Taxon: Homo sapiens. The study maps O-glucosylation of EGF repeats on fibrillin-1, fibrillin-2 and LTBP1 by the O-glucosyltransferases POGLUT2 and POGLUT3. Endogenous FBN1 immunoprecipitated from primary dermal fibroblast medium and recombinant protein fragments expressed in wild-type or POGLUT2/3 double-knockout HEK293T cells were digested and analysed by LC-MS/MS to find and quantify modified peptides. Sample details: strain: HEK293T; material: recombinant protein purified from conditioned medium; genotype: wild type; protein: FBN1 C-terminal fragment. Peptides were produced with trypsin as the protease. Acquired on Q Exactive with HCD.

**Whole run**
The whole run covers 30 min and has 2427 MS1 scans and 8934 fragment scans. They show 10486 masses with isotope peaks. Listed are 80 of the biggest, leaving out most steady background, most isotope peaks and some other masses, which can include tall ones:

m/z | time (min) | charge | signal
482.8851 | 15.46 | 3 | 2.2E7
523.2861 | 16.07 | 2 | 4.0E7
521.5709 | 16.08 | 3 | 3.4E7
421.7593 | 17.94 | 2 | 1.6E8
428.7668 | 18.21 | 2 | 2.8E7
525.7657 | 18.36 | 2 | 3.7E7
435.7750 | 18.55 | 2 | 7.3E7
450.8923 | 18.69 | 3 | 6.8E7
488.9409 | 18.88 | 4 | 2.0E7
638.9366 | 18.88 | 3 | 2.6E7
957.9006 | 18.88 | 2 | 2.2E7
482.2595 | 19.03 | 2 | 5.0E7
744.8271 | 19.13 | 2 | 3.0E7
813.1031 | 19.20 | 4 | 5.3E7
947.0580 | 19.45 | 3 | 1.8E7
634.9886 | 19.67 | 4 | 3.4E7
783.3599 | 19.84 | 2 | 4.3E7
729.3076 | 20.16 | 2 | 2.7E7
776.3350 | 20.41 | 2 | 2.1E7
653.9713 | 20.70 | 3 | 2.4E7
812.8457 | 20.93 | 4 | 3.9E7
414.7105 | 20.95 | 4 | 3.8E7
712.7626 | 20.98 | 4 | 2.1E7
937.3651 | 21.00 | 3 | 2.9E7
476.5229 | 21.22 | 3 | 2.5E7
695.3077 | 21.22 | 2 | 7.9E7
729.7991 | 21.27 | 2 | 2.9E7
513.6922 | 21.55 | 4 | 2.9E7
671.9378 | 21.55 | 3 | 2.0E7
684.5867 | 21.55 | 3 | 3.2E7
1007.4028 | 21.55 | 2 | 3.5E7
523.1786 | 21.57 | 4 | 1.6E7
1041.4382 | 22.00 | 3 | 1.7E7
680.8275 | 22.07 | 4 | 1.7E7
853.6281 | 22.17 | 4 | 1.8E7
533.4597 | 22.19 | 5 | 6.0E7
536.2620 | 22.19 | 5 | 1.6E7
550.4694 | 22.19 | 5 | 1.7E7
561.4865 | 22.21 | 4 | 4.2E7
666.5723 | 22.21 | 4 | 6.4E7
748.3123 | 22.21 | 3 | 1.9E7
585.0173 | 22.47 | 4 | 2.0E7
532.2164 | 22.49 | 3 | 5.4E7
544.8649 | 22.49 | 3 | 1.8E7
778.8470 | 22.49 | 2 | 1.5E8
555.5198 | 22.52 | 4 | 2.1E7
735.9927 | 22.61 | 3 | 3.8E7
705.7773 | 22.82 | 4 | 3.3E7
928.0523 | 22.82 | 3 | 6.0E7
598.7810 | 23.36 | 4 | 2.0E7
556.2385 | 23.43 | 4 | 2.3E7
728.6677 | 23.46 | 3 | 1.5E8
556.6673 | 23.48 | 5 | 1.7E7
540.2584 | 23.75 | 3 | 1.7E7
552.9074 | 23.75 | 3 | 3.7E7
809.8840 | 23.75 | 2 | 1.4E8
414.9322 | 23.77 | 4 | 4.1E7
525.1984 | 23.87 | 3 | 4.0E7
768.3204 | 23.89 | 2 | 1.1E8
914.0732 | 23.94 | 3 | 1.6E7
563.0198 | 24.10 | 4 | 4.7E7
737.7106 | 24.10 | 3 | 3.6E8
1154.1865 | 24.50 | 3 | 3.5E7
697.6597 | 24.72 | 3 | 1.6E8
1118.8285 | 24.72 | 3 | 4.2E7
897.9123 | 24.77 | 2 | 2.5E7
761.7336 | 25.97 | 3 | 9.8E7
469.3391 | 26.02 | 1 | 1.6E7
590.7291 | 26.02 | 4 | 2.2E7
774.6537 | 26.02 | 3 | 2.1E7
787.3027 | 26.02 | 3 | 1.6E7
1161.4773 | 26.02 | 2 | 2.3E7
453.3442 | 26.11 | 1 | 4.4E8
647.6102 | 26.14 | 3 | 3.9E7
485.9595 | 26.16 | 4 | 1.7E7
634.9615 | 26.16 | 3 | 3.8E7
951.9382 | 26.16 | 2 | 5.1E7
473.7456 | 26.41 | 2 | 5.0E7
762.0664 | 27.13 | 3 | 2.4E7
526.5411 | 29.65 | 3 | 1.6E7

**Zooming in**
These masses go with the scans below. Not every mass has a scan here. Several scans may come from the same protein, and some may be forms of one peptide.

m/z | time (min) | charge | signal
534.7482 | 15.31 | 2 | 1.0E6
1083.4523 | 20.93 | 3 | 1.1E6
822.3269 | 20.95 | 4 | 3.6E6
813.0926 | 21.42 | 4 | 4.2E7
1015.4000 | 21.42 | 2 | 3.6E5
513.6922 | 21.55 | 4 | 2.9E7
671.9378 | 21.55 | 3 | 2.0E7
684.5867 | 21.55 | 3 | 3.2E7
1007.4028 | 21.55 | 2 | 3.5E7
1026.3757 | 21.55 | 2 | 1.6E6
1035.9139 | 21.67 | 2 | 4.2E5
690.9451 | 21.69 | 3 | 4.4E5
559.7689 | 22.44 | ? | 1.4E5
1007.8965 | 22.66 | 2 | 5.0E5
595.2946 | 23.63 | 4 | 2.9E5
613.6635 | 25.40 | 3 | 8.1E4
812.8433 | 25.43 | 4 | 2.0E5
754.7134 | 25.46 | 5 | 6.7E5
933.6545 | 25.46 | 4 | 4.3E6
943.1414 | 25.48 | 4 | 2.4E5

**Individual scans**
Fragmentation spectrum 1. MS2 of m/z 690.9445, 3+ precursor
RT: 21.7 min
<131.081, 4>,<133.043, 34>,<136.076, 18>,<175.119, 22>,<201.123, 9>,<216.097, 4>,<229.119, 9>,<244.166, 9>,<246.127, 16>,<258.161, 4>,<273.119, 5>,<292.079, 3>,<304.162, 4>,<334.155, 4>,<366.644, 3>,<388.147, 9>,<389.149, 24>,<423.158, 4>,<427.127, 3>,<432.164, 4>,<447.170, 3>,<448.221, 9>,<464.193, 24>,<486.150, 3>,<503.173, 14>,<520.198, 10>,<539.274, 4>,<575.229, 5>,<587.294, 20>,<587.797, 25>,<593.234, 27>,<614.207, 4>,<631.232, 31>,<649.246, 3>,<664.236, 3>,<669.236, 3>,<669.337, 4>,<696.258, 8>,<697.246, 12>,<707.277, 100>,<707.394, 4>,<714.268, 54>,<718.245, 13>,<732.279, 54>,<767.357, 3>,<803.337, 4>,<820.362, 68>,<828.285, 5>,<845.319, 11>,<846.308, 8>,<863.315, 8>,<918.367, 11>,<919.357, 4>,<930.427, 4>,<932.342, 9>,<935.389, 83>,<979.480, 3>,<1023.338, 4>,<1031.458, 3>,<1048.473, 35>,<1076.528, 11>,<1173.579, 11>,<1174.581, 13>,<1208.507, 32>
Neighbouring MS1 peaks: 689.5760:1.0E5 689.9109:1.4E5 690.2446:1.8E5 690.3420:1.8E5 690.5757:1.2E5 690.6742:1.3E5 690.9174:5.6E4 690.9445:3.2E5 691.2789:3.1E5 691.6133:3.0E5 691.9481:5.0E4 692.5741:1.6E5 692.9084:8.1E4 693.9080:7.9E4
Labelled peaks: 175.119 [y1 +R], 304.162 [y2 +E], 464.193 [y3 +C(cam)], 593.234 [y4 +E], 707.277 [y5 +N], 820.362 [y6 +I], 935.389 [y7 +D], 1048.473 [y8 +L], 1208.507 [y9 +C(cam)], 273.119 [b2 +(cam)-TN], 388.147 [b3 +D], 503.173 [b4 +D], 631.232 [b5 +Q], 732.279 [b6 +T], 863.315 [b7 +M], 447.170 [y3-NH3], 575.229 [y4-H2O], 803.337 [y6-NH3], 918.367 [y7-NH3], 486.150 [b4-NH3], 614.207 [b5-NH3], 714.268 [b6-H2O], 131.081 [a1], 201.123 [internal-LD-CO], 229.119 [internal-LD], 292.079 [internal-MC(cam)], 389.149 [internal-C(cam)LD], 133.043 [Imm-C(cam)]
Peptide call: (cam)-TNDDQTMC(cam)LDINEC(cam)ER
Estimated probability: 0.70
Protein: Fibrillin-1 (FBN1, P35555), if the peptide is right

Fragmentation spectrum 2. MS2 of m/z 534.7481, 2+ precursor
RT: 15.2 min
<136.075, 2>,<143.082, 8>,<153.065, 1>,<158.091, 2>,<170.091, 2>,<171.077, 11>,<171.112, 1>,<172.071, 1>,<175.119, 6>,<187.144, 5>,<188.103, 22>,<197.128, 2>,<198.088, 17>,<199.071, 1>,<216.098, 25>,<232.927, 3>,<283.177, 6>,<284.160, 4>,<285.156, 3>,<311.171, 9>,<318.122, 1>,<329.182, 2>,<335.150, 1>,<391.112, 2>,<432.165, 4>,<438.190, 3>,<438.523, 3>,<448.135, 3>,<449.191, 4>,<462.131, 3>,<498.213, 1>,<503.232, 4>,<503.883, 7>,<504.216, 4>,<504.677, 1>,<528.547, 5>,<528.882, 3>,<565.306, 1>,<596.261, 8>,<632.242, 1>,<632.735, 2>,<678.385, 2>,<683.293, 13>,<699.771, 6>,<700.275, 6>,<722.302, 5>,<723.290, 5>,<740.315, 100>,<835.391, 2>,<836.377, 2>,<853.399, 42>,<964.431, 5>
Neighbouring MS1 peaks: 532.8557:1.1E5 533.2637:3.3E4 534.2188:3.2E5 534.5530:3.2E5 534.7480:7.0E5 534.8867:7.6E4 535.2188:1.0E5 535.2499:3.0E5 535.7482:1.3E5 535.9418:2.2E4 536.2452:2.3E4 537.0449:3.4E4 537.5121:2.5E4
Labelled peaks: 175.119 [y1 +R], 335.150 [y2 +C(cam)], 449.191 [y3 +N], 596.261 [y4 +F], 683.293 [y5 +S], 740.315 [y6 +G], 853.399 [y7 +I], 216.098 [b2 +NT], 329.182 [b3 +I], 158.091 [y1-NH3], 318.122 [y2-NH3], 432.165 [y3-NH3], 722.302 [y6-H2O], 723.290 [y6-NH3], 835.391 [y7-H2O], 836.377 [y7-NH3], 198.088 [b2-H2O], 199.071 [b2-NH3], 311.171 [b3-H2O], 188.103 [a2], 171.112 [internal-IG]
Peptide call: NTIGSFNC(cam)R
Estimated probability: 0.99
Protein: Fibrillin-1 (FBN1, P35555)

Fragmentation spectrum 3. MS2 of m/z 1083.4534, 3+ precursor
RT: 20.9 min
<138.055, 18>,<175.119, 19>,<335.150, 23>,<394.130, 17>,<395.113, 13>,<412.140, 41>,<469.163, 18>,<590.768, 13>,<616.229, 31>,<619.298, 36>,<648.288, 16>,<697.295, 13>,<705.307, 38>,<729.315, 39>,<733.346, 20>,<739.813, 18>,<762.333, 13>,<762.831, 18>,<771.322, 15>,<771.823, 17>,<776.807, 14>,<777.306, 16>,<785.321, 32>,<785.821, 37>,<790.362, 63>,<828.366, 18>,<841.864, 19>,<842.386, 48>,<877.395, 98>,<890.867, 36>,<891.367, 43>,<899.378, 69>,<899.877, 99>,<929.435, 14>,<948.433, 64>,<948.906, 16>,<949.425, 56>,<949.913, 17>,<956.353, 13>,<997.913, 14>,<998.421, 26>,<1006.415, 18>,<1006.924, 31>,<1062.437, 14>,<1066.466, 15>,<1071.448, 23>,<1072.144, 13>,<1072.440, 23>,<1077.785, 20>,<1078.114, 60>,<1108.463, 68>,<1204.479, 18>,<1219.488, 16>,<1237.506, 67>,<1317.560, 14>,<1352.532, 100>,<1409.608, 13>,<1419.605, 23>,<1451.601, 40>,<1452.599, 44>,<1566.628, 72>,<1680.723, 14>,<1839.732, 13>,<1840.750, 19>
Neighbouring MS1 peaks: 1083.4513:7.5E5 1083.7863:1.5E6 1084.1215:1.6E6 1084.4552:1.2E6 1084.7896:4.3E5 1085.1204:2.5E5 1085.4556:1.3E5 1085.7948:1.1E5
Labelled peaks: 175.119 [y1 +R], 335.150 [y2 +C(cam)], 619.298 [y5 +GNL], 733.346 [y6 +N], 790.362 [y7 +G], 877.395 [y8 +S], 948.433 [y9 +A], 1108.463 [y10 +C(cam)], 1237.506 [y11 +E], 1352.532 [y12 +D], 1451.601 [y13 +V], 1566.628 [y14 +D], 1839.732 [y16 +C(cam)I], 412.140 [b3 +C(cam)NH], 469.163 [b4 +G], 616.229 [b5 +F], 729.315 [b6 +I], 929.435 [b8 +LS], 590.768 [b10++ +HN], 1409.608 [b12 +ND], 705.307 [b12++], 785.321 [b13++ +C(cam)], 841.864 [b14++ +I], 899.378 [b15++ +D], 948.906 [b16++ +V], 1006.415 [b17++ +D], 1219.488 [y11-H2O], 394.130 [b3-H2O], 395.113 [b3-NH3], 776.807 [b13-NH3++], 890.867 [b15-NH3++], 997.913 [b17-NH3++], 1062.437 [b18-NH3++], 1077.785 [precursor-NH3+++], 777.306 [b13-NH3++ 13C], 785.821 [b13++ 13C], 891.367 [b15-NH3++ 13C], 899.877 [b15++ 13C], 998.421 [b17-NH3++ 13C], 1006.924 [b17++ 13C], 1078.114 [precursor-NH3+++ 13C], 1452.599 [y13 13C], 1840.750 [y16 13C]
Peptide call: C(cam)NHGFILSHNNDC(cam)IDVDEC(cam)ASGNGNLC(cam)R
Estimated probability: 0.99
Protein: Fibrillin-1 (FBN1, P35555)

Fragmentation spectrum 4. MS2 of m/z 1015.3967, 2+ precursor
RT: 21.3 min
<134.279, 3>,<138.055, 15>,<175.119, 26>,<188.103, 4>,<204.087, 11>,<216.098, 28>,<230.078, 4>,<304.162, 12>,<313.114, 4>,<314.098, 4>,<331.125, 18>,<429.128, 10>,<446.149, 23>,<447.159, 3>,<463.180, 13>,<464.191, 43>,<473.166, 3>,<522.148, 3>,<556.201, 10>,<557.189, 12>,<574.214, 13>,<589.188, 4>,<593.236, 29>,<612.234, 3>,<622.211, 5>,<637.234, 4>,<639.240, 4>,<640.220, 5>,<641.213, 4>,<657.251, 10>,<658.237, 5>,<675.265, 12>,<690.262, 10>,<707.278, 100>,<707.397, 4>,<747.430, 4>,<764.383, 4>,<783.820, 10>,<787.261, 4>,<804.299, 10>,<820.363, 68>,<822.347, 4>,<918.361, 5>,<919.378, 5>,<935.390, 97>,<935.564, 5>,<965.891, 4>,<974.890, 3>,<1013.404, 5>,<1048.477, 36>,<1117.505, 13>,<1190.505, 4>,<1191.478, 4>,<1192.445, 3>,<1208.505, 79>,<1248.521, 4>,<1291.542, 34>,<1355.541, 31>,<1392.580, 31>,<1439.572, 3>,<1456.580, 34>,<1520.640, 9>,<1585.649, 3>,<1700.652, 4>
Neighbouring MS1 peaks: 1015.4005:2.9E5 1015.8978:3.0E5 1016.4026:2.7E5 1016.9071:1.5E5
Labelled peaks: 175.119 [y1 +R], 304.162 [y2 +E], 464.191 [y3 +C(cam)], 593.236 [y4 +E], 707.278 [y5 +N], 820.363 [y6 +I], 935.390 [y7 +D], 1048.477 [y8 +L], 1208.505 [y9 +C(cam)], 1355.541 [y10 +M(ox)], 1456.580 [y11 +T], 216.098 [b2 +TN], 331.125 [b3 +D], 446.149 [b4 +D], 574.214 [b5 +Q], 675.265 [b6 +T], 918.361 [y7-NH3], 1190.505 [y9-H2O], 1191.478 [y9-NH3], 1291.542 [y10-CH4SO], 1439.572 [y11-NH3], 1520.640 [y12-CH4SO], 783.820 [y12-H2O++], 313.114 [b3-H2O], 314.098 [b3-NH3], 429.128 [b4-NH3], 556.201 [b5-H2O], 557.189 [b5-NH3], 657.251 [b6-H2O], 658.237 [b6-NH3], 188.103 [a2], 230.078 [internal-ND], 473.166 [internal-NDDQ]
Peptide call: TNDDQTM(ox)C(cam)LDINEC(cam)ER
Estimated probability: 0.99
Protein: Fibrillin-1 (FBN1, P35555)

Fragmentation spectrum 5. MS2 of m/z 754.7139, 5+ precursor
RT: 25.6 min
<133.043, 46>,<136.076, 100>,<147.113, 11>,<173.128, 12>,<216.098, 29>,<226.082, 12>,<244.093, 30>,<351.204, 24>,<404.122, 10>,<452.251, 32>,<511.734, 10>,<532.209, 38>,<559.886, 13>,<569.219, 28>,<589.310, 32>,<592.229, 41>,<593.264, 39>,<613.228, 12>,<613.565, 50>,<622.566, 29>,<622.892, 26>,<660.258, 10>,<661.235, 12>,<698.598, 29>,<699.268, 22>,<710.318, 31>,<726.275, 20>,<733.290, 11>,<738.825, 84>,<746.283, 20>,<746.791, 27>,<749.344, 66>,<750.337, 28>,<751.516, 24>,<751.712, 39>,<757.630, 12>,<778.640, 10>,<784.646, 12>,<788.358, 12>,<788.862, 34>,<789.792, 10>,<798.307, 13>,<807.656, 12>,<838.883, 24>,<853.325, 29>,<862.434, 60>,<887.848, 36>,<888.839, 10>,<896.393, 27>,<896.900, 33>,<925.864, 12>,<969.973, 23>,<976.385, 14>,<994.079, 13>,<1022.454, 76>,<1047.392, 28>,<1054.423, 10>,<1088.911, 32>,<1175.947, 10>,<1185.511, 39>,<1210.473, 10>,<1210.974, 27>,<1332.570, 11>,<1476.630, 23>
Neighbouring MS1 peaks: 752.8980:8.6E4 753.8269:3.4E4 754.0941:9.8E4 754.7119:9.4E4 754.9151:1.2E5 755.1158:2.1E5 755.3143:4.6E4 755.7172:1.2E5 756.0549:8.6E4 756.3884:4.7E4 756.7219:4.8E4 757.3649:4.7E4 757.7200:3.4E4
Labelled peaks: 147.113 [y1 +K], 351.204 [y3 +GF], 452.251 [y4 +T], 589.310 [y5 +H], 749.344 [y6 +C(cam)], 862.434 [y7 +L], 1022.454 [y8 +C(cam)], 511.734 [y8++], 1185.511 [y9 +Y], 593.264 [y9++], 1332.570 [y10 +F], 710.318 [y11++ +S], 1476.630 [y12 +G], 738.825 [y12++], 788.358 [y13++ +V], 838.883 [y14++ +T], 896.393 [y15++ +D], 244.093 [b2 +NE], 404.122 [b3 +C(cam)], 853.325 [b14++], 1047.392 [b17++ +C(cam)ID], 1175.947 [b20++ +TVG], 226.082 [b2-H2O], 1088.911 [b18-H2O++], 1210.473 [b21-H2O++], 1210.974 [b21-NH3++], 216.098 [a2], 133.043 [Imm-C(cam)], 136.076 [Imm-Y], 896.900 [y15++ 13C]
Peptide call: NEC(cam)QEIPNIC(cam)SHGQC(cam)IDTVGSFYC(cam)LC(cam)HTGFK plus a calcium ion in place of two protons (+37.947 Da), site not determined
Estimated probability: 0.90
Protein: Fibrillin-1 (FBN1, P35555)

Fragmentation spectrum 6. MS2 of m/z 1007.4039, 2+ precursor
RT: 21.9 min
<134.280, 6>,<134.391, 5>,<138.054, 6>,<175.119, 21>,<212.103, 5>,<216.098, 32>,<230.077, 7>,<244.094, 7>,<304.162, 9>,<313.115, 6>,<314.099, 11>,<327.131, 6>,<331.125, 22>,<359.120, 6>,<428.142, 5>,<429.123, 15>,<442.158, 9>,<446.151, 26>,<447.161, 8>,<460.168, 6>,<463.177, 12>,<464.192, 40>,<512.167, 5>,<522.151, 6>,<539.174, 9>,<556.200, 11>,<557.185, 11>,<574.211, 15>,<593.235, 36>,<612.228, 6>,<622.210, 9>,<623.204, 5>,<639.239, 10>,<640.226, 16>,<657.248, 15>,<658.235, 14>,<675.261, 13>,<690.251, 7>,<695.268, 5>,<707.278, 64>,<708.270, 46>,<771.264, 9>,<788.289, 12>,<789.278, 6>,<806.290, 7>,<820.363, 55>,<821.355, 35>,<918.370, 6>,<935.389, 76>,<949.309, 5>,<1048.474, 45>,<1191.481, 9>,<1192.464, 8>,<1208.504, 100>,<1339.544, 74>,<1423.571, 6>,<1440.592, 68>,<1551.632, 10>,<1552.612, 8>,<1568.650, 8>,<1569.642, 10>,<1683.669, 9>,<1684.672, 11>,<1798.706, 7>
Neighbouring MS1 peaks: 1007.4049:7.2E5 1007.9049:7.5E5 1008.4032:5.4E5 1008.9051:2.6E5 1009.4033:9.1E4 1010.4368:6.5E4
Compared with scan 4, the neutral mass is about 15.99 Da lighter. Shared peaks include that scan's y2, y3, y4, y5, y6, y7, y8 and y9. Shifted by that mass: that scan's y10 to 1339.544, y11 to 1440.592.
Labelled peaks: 175.119 [y1 +R], 304.162 [y2 +E], 464.192 [y3 +C(cam)], 593.235 [y4 +E], 707.278 [y5 +N], 820.363 [y6 +I], 935.389 [y7 +D], 1048.474 [y8 +L], 1208.504 [y9 +C(cam)], 1339.544 [y10 +M], 1440.592 [y11 +T], 1568.650 [y12 +Q], 1683.669 [y13 +D], 1798.706 [y14 +D], 216.098 [b2 +TN], 331.125 [b3 +D], 446.151 [b4 +D], 574.211 [b5 +Q], 675.261 [b6 +T], 690.251 [y5-NH3], 918.370 [y7-NH3], 1191.481 [y9-NH3], 1423.571 [y11-NH3], 1551.632 [y12-NH3], 313.115 [b3-H2O], 314.099 [b3-NH3], 428.142 [b4-H2O], 429.123 [b4-NH3], 556.200 [b5-H2O], 557.185 [b5-NH3], 657.248 [b6-H2O], 658.235 [b6-NH3], 788.289 [b7-H2O], 789.278 [b7-NH3], 949.309 [b8-NH3], 230.077 [internal-ND], 244.094 [internal-DQ], 359.120 [internal-DDQ], 460.168 [internal-DDQT], 1569.642 [y12 13C], 1684.672 [y13 13C]
Peptide call: TNDDQTMC(cam)LDINEC(cam)ER
Estimated probability: 0.99
Protein: Fibrillin-1 (FBN1, P35555)

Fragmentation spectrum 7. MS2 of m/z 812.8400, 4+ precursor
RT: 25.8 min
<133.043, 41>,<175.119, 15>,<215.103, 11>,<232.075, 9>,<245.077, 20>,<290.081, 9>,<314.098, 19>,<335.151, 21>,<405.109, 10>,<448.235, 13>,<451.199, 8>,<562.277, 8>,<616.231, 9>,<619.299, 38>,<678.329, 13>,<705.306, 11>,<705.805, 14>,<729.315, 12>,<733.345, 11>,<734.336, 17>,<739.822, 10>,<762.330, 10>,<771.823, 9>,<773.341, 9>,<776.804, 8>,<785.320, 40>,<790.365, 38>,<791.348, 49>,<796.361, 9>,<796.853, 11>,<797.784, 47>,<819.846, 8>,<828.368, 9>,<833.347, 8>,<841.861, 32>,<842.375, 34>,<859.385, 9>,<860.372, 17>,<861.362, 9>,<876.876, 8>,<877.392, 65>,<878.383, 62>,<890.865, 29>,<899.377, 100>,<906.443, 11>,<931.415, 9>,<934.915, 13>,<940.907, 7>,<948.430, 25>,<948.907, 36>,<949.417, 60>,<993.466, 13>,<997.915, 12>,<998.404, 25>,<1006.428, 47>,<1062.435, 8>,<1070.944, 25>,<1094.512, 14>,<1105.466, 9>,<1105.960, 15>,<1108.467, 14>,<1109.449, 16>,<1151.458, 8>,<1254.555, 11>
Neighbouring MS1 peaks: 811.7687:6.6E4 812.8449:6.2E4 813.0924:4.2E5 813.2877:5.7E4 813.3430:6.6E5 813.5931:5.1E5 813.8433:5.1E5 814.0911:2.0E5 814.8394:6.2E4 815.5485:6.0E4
Same neutral mass as scan 3, in a different charge state, but 5 min later. The peaks in common include scan 3's y1, y2, y5, y6, y7, y8, y9 and y10.
Labelled peaks: 175.119 [y1 +R], 335.151 [y2 +C(cam)], 448.235 [y3 +L], 562.277 [y4 +N], 619.299 [y5 +G], 733.345 [y6 +N], 790.365 [y7 +G], 877.392 [y8 +S], 948.430 [y9 +A], 1108.467 [y10 +C(cam)], 878.383 [y23+++], 616.231 [b5], 729.315 [b6 +I], 705.306 [b12++], 785.320 [b13++ +C(cam)], 841.861 [b14++ +I], 899.377 [b15++ +D], 948.907 [b16++ +V], 1006.428 [b17++ +D], 1070.944 [b18++ +E], 773.341 [y7-NH3], 859.385 [y8-H2O], 860.372 [y8-NH3], 931.415 [y9-NH3], 1151.458 [y20-H2O++], 776.804 [b13-NH3++], 833.347 [b14-NH3++], 890.865 [b15-NH3++], 997.915 [b17-NH3++], 1062.435 [b18-NH3++], 133.043 [a1], 215.103 [internal-DV], 232.075 [internal-C(cam)A], 245.077 [internal-DE], 290.081 [internal-EC(cam)], 405.109 [internal-DEC(cam)], 705.805 [b12++ 13C], 949.417 [b16++ 13C]
Peptide call: C(cam)NHGFILSHNNDC(cam)IDVDEC(cam)ASGNGNLC(cam)R
Estimated probability: 0.99
Protein: Fibrillin-1 (FBN1, P35555)

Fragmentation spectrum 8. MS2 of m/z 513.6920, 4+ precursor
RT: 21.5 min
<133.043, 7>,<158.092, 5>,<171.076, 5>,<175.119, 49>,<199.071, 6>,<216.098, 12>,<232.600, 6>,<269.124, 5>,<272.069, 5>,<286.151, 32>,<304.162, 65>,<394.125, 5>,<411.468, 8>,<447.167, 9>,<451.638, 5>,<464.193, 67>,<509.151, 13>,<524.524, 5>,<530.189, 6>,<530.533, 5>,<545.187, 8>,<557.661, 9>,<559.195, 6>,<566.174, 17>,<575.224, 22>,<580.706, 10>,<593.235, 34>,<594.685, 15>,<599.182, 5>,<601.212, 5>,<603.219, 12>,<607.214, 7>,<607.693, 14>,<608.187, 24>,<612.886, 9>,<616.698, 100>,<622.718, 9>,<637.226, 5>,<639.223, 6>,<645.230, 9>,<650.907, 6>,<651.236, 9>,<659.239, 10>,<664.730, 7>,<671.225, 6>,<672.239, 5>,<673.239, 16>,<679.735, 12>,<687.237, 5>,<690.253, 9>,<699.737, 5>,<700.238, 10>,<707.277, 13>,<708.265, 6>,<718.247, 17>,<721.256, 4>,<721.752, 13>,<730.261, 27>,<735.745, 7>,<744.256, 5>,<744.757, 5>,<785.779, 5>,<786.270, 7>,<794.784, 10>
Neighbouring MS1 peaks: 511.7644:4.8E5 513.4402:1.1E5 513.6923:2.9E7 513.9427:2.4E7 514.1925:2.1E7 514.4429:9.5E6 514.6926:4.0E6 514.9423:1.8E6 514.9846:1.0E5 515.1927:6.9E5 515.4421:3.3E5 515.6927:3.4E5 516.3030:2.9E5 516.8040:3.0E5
Labelled peaks: 175.119 [y1 +R], 304.162 [y2 +E], 464.193 [y3 +C(cam)], 232.600 [y3++], 593.235 [y4 +E], 707.277 [y5 +N], 216.098 [b2 +TN], 158.092 [y1-NH3], 286.151 [y2-H2O], 447.167 [y3-NH3], 575.224 [y4-H2O], 690.253 [y5-NH3], 199.071 [b2-NH3], 133.043 [Imm-C(cam)]
Peptide call: TNDDQTMC(cam)LDINEC(cam)ER with a calcium ion in place of two protons (+37.947 Da) (unlocalised)
Estimated probability: 0.40
Protein: Fibrillin-1 (FBN1, P35555), if the peptide is right

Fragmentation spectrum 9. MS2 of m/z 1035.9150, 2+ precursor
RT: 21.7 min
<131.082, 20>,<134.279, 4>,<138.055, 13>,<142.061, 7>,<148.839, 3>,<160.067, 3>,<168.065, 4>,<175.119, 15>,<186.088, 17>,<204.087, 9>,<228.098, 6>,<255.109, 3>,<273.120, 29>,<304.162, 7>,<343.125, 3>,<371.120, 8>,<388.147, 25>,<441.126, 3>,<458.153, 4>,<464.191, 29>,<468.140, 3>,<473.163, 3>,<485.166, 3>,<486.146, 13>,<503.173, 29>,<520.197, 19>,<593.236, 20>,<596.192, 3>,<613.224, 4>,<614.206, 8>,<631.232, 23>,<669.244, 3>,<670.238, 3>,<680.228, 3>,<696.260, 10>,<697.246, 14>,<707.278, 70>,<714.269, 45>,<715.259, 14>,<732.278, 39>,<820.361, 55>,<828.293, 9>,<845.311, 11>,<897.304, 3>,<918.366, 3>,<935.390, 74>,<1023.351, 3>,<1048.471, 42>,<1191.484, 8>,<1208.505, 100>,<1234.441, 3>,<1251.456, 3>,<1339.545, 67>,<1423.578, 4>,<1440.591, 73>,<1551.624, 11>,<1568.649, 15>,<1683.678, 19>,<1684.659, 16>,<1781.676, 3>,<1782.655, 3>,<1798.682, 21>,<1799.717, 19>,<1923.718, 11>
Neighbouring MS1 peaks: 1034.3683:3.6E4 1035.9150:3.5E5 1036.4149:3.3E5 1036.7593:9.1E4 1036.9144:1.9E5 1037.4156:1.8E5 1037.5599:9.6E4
Labelled peaks: 175.119 [y1 +R], 304.162 [y2 +E], 464.191 [y3 +C(cam)], 593.236 [y4 +E], 707.278 [y5 +N], 820.361 [y6 +I], 935.390 [y7 +D], 1048.471 [y8 +L], 1208.505 [y9 +C(cam)], 1339.545 [y10 +M], 1440.591 [y11 +T], 1568.649 [y12 +Q], 1683.678 [y13 +D], 273.120 [b2 +(cam)-TN], 388.147 [b3 +D], 503.173 [b4 +D], 631.232 [b5 +Q], 732.278 [b6 +T], 1023.351 [b8 +MC(cam)], 1251.456 [b10 +LD], 918.366 [y7-NH3], 1191.484 [y9-NH3], 1423.578 [y11-NH3], 1551.624 [y12-NH3], 1781.676 [y14-NH3], 255.109 [b2-H2O], 371.120 [b3-NH3], 485.166 [b4-H2O], 486.146 [b4-NH3], 613.224 [b5-H2O], 614.206 [b5-NH3], 714.269 [b6-H2O], 715.259 [b6-NH3], 845.311 [b7-H2O], 1234.441 [b10-NH3], 131.082 [a1], 473.163 [internal-NDDQ]
Peptide call: (cam)-TNDDQTMC(cam)LDINEC(cam)ER
Estimated probability: 0.25
Protein: Fibrillin-1 (FBN1, P35555), if the peptide is right

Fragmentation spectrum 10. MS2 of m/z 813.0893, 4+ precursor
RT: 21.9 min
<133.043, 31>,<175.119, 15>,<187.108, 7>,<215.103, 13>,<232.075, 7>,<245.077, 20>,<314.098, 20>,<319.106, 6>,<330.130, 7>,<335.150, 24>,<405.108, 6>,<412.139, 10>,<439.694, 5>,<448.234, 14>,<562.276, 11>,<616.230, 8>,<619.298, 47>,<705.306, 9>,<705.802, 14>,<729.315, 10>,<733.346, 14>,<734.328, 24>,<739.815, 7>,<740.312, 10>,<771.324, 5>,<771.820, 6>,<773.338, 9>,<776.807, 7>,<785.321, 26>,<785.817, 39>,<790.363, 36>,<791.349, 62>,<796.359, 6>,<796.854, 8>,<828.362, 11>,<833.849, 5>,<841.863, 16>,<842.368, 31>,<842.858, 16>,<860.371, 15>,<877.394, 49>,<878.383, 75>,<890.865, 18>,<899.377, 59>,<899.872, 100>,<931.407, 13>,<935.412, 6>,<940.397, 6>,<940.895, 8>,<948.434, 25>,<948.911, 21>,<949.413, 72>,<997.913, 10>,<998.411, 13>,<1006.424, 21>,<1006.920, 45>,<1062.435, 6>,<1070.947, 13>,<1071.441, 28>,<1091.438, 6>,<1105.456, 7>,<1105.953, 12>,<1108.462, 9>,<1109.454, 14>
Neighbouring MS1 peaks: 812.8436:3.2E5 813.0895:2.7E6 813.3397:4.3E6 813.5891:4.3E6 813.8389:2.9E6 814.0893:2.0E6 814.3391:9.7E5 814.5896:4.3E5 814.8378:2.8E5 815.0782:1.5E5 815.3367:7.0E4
Relative to scan 3, this peptide measures about 0.99 Da heavier. The peaks in common include scan 3's b13++, b14++, b15++, b16++, b17++, y1, y2 and y5. Shifted by that mass: scan 3's y6 to 734.328, y7 to 791.349, y8 to 878.383, y9 to 949.413, y10 to 1109.454.
Labelled peaks: 175.119 [y1 +R], 335.150 [y2 +C(cam)], 448.234 [y3 +L], 562.276 [y4 +N], 619.298 [y5 +G], 734.328 [y6 +N(deam)], 791.349 [y7 +G], 878.383 [y8 +S], 439.694 [y8++], 949.413 [y9 +A], 1109.454 [y10 +C(cam)], 412.139 [b3 +C(cam)NH], 616.230 [b5 +GF], 729.315 [b6 +I], 705.306 [b12++], 785.321 [b13++ +C(cam)], 841.863 [b14++ +I], 899.377 [b15++ +D], 948.911 [b16++ +V], 1006.424 [b17++ +D], 1070.947 [b18++ +E], 860.371 [y8-H2O], 931.407 [y9-H2O], 1091.438 [y10-H2O], 776.807 [b13-NH3++], 890.865 [b15-NH3++], 940.397 [b16-NH3++], 997.913 [b17-NH3++], 1062.435 [b18-NH3++], 133.043 [a1], 187.108 [internal-DV-CO], 215.103 [internal-DV], 232.075 [internal-C(cam)A], 245.077 [internal-DE], 319.106 [internal-C(cam)AS], 330.130 [internal-DVD], 405.108 [internal-DEC(cam)], 705.802 [b12++ 13C], 785.817 [b13++ 13C], 842.368 [b14++ 13C], 899.872 [b15++ 13C], 940.895 [b16-NH3++ 13C], 998.411 [b17-NH3++ 13C], 1006.920 [b17++ 13C], 1071.441 [b18++ 13C]
Peptide call: C(cam)NHGFILSHNNDC(cam)IDVDEC(cam)ASGN(deam)GNLC(cam)R
Estimated probability: 0.80
Lower-ranked matches: C(cam)NHGFILSHNNDC(cam)IDVDEC(cam)ASGNGNLC(cam)R as its M+1 isotope (prob. 0.15)
Protein: Fibrillin-1 (FBN1, P35555)

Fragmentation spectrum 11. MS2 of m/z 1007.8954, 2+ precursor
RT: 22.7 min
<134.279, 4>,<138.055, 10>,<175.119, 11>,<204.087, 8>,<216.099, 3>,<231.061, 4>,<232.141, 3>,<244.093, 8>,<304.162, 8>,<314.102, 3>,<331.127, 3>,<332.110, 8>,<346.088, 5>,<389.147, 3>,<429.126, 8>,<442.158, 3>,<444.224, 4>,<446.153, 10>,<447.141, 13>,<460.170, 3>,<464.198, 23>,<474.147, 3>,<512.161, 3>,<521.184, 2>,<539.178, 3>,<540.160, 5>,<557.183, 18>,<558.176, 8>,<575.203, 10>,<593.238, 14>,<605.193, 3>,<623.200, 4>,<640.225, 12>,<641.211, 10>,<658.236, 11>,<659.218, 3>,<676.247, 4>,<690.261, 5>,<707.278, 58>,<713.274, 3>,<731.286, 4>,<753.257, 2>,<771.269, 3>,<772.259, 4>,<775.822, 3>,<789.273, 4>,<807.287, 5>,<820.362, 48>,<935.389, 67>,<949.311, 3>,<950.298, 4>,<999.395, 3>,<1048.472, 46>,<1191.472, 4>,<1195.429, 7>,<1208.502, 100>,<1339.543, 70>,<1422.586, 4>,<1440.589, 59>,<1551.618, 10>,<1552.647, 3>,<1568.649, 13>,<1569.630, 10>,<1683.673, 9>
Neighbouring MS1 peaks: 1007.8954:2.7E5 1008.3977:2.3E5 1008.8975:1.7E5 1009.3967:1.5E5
Against scan 6, this peptide measures about 0.98 Da heavier. Recurring here: scan 6's y6, y7, y8, y9, y10, y11, y12 and y13. Moved by the same mass: scan 6's b3 to 332.110, b4 to 447.141, b5 to 575.203, b6 to 676.247.
Labelled peaks: 175.119 [y1 +R], 304.162 [y2 +E], 464.198 [y3 +C(cam)], 593.238 [y4 +E], 707.278 [y5 +N], 820.362 [y6 +I], 935.389 [y7 +D], 1048.472 [y8 +L], 1208.502 [y9 +C(cam)], 1339.543 [y10 +M], 1440.589 [y11 +T], 1568.649 [y12 +Q], 1683.673 [y13 +D], 332.110 [b3 +TN(deam)D], 447.141 [b4 +D], 575.203 [b5 +Q], 676.247 [b6 +T], 807.287 [b7 +M], 1195.429 [b10 +C(cam)LD], 1551.618 [b13 +INE], 690.261 [y5-NH3], 1191.472 [y9-NH3], 1422.586 [y11-H2O], 775.822 [y12-H2O++], 314.102 [b3-H2O], 429.126 [b4-H2O], 557.183 [b5-H2O], 558.176 [b5-NH3], 658.236 [b6-H2O], 659.218 [b6-NH3], 789.273 [b7-H2O], 949.311 [b8-H2O], 950.298 [b8-NH3], 999.395 [precursor-NH3++], 216.099 [internal-DQ-CO], 231.061 [internal-N(deam)D], 244.093 [internal-DQ], 346.088 [internal-N(deam)DD], 389.147 [internal-C(cam)LD], 460.170 [internal-DDQT], 474.147 [internal-N(deam)DDQ], 521.184 [internal-QTMC(cam)]
Peptide call: TN(deam)DDQTMC(cam)LDINEC(cam)ER
Estimated probability: 0.95
Protein: Fibrillin-1 (FBN1, P35555)

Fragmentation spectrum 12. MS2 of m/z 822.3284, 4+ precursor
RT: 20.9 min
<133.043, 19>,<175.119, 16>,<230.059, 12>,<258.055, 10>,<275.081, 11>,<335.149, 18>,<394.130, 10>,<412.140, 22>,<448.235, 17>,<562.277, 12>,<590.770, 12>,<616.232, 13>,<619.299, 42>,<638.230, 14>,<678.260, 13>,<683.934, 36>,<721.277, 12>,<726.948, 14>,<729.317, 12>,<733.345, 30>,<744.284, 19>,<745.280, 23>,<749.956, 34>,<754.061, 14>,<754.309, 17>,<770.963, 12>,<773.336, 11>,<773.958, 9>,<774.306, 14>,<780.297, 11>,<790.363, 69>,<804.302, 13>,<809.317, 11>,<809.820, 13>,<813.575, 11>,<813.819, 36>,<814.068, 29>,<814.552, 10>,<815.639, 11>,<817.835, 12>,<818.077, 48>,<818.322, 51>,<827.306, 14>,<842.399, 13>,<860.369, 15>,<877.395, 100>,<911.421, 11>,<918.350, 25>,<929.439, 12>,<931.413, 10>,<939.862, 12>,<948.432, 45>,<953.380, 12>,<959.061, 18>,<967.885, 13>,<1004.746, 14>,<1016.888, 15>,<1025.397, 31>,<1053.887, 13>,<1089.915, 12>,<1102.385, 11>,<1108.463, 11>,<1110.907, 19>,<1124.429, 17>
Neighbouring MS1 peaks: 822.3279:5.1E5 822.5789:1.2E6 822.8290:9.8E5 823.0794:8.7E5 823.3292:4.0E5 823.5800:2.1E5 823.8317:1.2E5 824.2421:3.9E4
Labelled peaks: nothing assigned
Peptide call: unidentified

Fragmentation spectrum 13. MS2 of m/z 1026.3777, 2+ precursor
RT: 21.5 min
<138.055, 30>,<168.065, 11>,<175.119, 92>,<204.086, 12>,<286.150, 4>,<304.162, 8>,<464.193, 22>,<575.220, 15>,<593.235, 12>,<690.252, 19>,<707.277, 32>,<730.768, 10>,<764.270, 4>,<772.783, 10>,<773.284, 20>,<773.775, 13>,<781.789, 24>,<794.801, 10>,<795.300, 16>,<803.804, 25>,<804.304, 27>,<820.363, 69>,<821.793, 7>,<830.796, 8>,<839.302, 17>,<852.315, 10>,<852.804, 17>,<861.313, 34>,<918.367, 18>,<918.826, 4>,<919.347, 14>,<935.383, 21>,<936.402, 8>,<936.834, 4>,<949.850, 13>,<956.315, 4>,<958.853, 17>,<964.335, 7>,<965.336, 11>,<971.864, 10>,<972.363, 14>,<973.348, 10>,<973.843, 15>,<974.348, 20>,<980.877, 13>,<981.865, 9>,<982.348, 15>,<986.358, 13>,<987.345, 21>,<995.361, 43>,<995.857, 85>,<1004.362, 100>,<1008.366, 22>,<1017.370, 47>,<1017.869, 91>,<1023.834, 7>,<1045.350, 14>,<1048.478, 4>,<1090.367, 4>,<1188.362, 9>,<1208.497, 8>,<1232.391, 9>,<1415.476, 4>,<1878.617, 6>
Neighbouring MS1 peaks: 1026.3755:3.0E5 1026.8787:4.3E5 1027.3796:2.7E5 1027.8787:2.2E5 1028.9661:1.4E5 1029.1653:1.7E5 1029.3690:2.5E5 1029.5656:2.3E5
Labelled peaks: nothing assigned
Peptide call: none found

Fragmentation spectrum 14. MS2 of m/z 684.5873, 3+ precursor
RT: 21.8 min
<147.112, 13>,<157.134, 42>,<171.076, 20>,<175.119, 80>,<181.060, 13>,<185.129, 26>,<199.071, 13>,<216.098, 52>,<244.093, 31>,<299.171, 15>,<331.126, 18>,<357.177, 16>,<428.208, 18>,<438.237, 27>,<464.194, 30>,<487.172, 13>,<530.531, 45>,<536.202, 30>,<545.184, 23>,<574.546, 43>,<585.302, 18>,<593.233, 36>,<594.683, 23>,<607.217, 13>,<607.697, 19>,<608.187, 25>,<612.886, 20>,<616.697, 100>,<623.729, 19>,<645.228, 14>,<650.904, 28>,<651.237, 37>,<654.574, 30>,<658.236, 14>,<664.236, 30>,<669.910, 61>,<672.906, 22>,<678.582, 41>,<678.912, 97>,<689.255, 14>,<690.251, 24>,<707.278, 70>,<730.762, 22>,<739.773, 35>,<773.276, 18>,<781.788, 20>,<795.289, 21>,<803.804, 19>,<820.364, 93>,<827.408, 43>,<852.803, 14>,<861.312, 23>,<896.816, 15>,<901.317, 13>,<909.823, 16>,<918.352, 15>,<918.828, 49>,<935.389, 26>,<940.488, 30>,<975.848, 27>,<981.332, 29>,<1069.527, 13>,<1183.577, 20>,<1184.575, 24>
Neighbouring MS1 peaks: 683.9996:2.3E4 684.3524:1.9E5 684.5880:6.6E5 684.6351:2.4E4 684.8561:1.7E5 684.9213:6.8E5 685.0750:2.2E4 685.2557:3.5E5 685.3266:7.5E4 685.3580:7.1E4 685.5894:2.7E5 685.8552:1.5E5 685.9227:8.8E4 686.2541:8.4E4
Compared with scan 6, this peptide measures about 37.95 Da heavier. Recurring here: that scan's b2, b3, y1, y3, y4, y5 and y6.
Labelled peaks: 175.119 [y1 +R], 464.194 [y3 +C(cam)E], 593.233 [y4 +E], 707.278 [y5 +N], 820.364 [y6 +I], 487.172 [y7++ +D(ca)], 623.729 [y9++ +C(cam)L], 689.255 [y10++ +M], 739.773 [y11++ +T], 803.804 [y12++ +Q], 861.312 [y13++ +D], 574.546 [y13+++], 918.828 [y14++ +D], 612.886 [y14+++], 975.848 [y15++ +N], 650.904 [y15+++], 216.098 [b2 +TN], 331.126 [b3 +D], 690.251 [y5-NH3], 730.762 [y11-H2O++], 795.289 [y12-NH3++], 852.803 [y13-NH3++], 909.823 [y14-H2O++], 199.071 [b2-NH3], 658.236 [b6-NH3], 678.582 [precursor-H2O+++], 678.912 [precursor-NH3+++], 244.093 [internal-DQ], 357.177 [internal-INE], 651.237 [y15+++ 13C]
Peptide call: TNDDQTMC(cam)LDINEC(cam)ER, carrying a calcium ion in place of two protons (+37.947 Da) at an undetermined site
Estimated probability: 0.90
Protein: Fibrillin-1 (FBN1, P35555)

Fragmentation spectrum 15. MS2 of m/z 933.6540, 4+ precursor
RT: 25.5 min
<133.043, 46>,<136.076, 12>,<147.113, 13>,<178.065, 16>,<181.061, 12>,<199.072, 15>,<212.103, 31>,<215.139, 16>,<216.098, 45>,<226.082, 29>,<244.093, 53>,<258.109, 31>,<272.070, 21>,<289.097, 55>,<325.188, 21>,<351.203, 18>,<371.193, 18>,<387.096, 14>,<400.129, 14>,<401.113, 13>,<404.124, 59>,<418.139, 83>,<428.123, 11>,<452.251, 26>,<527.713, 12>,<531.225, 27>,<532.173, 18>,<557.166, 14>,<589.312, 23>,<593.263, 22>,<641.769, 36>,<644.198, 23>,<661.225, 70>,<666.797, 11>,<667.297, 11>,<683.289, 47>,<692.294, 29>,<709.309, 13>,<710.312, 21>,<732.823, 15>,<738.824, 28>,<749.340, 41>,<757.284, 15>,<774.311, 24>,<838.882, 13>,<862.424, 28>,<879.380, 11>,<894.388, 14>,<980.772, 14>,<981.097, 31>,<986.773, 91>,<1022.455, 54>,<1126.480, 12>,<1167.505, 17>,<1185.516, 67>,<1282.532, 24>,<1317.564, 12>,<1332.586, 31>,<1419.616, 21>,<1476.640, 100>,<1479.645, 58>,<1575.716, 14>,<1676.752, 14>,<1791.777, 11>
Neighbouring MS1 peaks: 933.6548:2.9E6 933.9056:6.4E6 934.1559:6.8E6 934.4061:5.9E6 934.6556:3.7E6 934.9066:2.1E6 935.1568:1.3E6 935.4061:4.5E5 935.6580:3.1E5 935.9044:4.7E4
Compared with scan 5, the neutral mass is about 37.95 Da lighter. The peaks in common include that scan's y8, y9, y9++, y10, y11++, y12, y12++ and y14++.
Labelled peaks: 147.113 [y1 +K], 351.203 [y3 +GF], 452.251 [y4 +T], 589.312 [y5 +H], 749.340 [y6 +C(cam)], 862.424 [y7 +L], 1022.455 [y8 +C(cam)], 1185.516 [y9 +Y], 593.263 [y9++], 1332.586 [y10 +F], 666.797 [y10++], 1419.616 [y11 +S], 710.312 [y11++], 1476.640 [y12 +G], 738.824 [y12++], 1575.716 [y13 +V], 1676.752 [y14 +T], 838.882 [y14++], 1791.777 [y15 +D], 1317.564 [y22++], 1479.645 [y25++ +PNI], 986.773 [y25+++], 244.093 [b2 +NE], 404.124 [b3 +C(cam)], 661.225 [b5 +QE], 774.311 [b6 +I], 1167.505 [y9-H2O], 226.082 [b2-H2O], 387.096 [b3-NH3], 644.198 [b5-NH3], 757.284 [b6-NH3], 216.098 [a2], 212.103 [internal-PN], 258.109 [internal-QE], 289.097 [internal-C(cam)Q], 325.188 [internal-IPN], 371.193 [internal-QEI], 400.129 [internal-EC(cam)Q-H2O], 418.139 [internal-EC(cam)Q], 531.225 [internal-C(cam)QEI], 709.309 [internal-PNIC(cam)SH], 133.043 [Imm-C(cam)], 136.076 [Imm-Y], 667.297 [y10++ 13C]
Peptide call: NEC(cam)QEIPNIC(cam)SHGQC(cam)IDTVGSFYC(cam)LC(cam)HTGFK
Estimated probability: 0.99
Protein: Fibrillin-1 (FBN1, P35555)

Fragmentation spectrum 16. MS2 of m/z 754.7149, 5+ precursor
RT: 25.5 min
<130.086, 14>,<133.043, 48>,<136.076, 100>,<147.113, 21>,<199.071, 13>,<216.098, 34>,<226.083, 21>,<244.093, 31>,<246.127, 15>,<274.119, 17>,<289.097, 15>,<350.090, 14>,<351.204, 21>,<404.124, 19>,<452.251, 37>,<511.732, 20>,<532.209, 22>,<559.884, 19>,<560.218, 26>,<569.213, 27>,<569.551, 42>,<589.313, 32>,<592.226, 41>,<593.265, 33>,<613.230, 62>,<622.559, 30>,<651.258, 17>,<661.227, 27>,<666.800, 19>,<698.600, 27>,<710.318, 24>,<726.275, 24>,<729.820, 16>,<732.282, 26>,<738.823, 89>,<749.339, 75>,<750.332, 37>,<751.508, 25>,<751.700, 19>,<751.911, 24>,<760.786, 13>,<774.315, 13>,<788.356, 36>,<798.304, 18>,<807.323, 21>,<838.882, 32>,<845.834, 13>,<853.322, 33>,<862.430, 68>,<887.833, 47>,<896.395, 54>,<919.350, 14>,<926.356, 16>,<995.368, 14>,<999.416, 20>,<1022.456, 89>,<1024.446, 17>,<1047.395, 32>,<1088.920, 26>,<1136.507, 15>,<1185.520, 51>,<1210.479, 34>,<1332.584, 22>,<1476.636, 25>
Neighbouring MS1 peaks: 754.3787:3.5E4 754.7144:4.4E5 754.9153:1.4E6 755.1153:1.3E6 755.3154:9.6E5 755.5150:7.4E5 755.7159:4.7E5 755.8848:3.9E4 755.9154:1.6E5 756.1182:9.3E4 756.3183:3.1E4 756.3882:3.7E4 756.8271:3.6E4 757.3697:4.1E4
Labelled peaks: nothing assigned
Peptide call: none found

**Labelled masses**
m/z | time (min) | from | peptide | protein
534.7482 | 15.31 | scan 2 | NTIGSFNC(cam)R | FBN1
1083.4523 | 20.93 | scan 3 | C(cam)NHGFILSHNNDC(cam)IDVDEC(cam)ASGNGNLC(cam)R | FBN1
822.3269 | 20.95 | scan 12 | unlabelled | -
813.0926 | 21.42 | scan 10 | C(cam)NHGFILSHNNDC(cam)IDVDEC(cam)ASGN(deam)GNLC(cam)R (modification uncertain) | FBN1
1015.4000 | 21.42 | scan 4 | TNDDQTM(ox)C(cam)LDINEC(cam)ER | FBN1
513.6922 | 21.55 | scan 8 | TNDDQTMC(cam)LDINEC(cam)ER, carrying a calcium ion in place of two protons (+37.947 Da) at an undetermined site (only a guess) | FBN1, if the peptide is right
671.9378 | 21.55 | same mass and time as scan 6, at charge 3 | TNDDQTMC(cam)LDINEC(cam)ER | FBN1
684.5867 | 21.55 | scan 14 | TNDDQTMC(cam)LDINEC(cam)ER with a calcium ion in place of two protons (+37.947 Da) (unlocalised) | FBN1
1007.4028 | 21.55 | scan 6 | TNDDQTMC(cam)LDINEC(cam)ER | FBN1
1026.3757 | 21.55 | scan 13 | unlabelled | -
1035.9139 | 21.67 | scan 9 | (cam)-TNDDQTMC(cam)LDINEC(cam)ER (only a guess) | FBN1, if the peptide is right
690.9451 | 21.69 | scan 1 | (cam)-TNDDQTMC(cam)LDINEC(cam)ER (uncertain) | FBN1, if the peptide is right
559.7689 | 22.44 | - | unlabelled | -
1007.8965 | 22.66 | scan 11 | TN(deam)DDQTMC(cam)LDINEC(cam)ER | FBN1
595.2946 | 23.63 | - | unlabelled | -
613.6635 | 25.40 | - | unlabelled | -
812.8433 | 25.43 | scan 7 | C(cam)NHGFILSHNNDC(cam)IDVDEC(cam)ASGNGNLC(cam)R | FBN1
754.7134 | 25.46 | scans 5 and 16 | NEC(cam)QEIPNIC(cam)SHGQC(cam)IDTVGSFYC(cam)LC(cam)HTGFK, carrying a calcium ion in place of two protons (+37.947 Da) at an undetermined site | FBN1
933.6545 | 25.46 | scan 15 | NEC(cam)QEIPNIC(cam)SHGQC(cam)IDTVGSFYC(cam)LC(cam)HTGFK | FBN1
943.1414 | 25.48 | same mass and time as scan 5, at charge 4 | NEC(cam)QEIPNIC(cam)SHGQC(cam)IDTVGSFYC(cam)LC(cam)HTGFK + a calcium ion in place of two protons (+37.947 Da) (site open) | FBN1

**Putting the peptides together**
- Scans 2, 3, 4, 5, 6, 7, 10, 11, 14 and 15: 4 peptides of Fibrillin-1 (FBN1, P35555). These scans cover residues 1851-1897 and 1907-1943 of its 2871 residues. Scans 1, 8 and 9 may belong here too.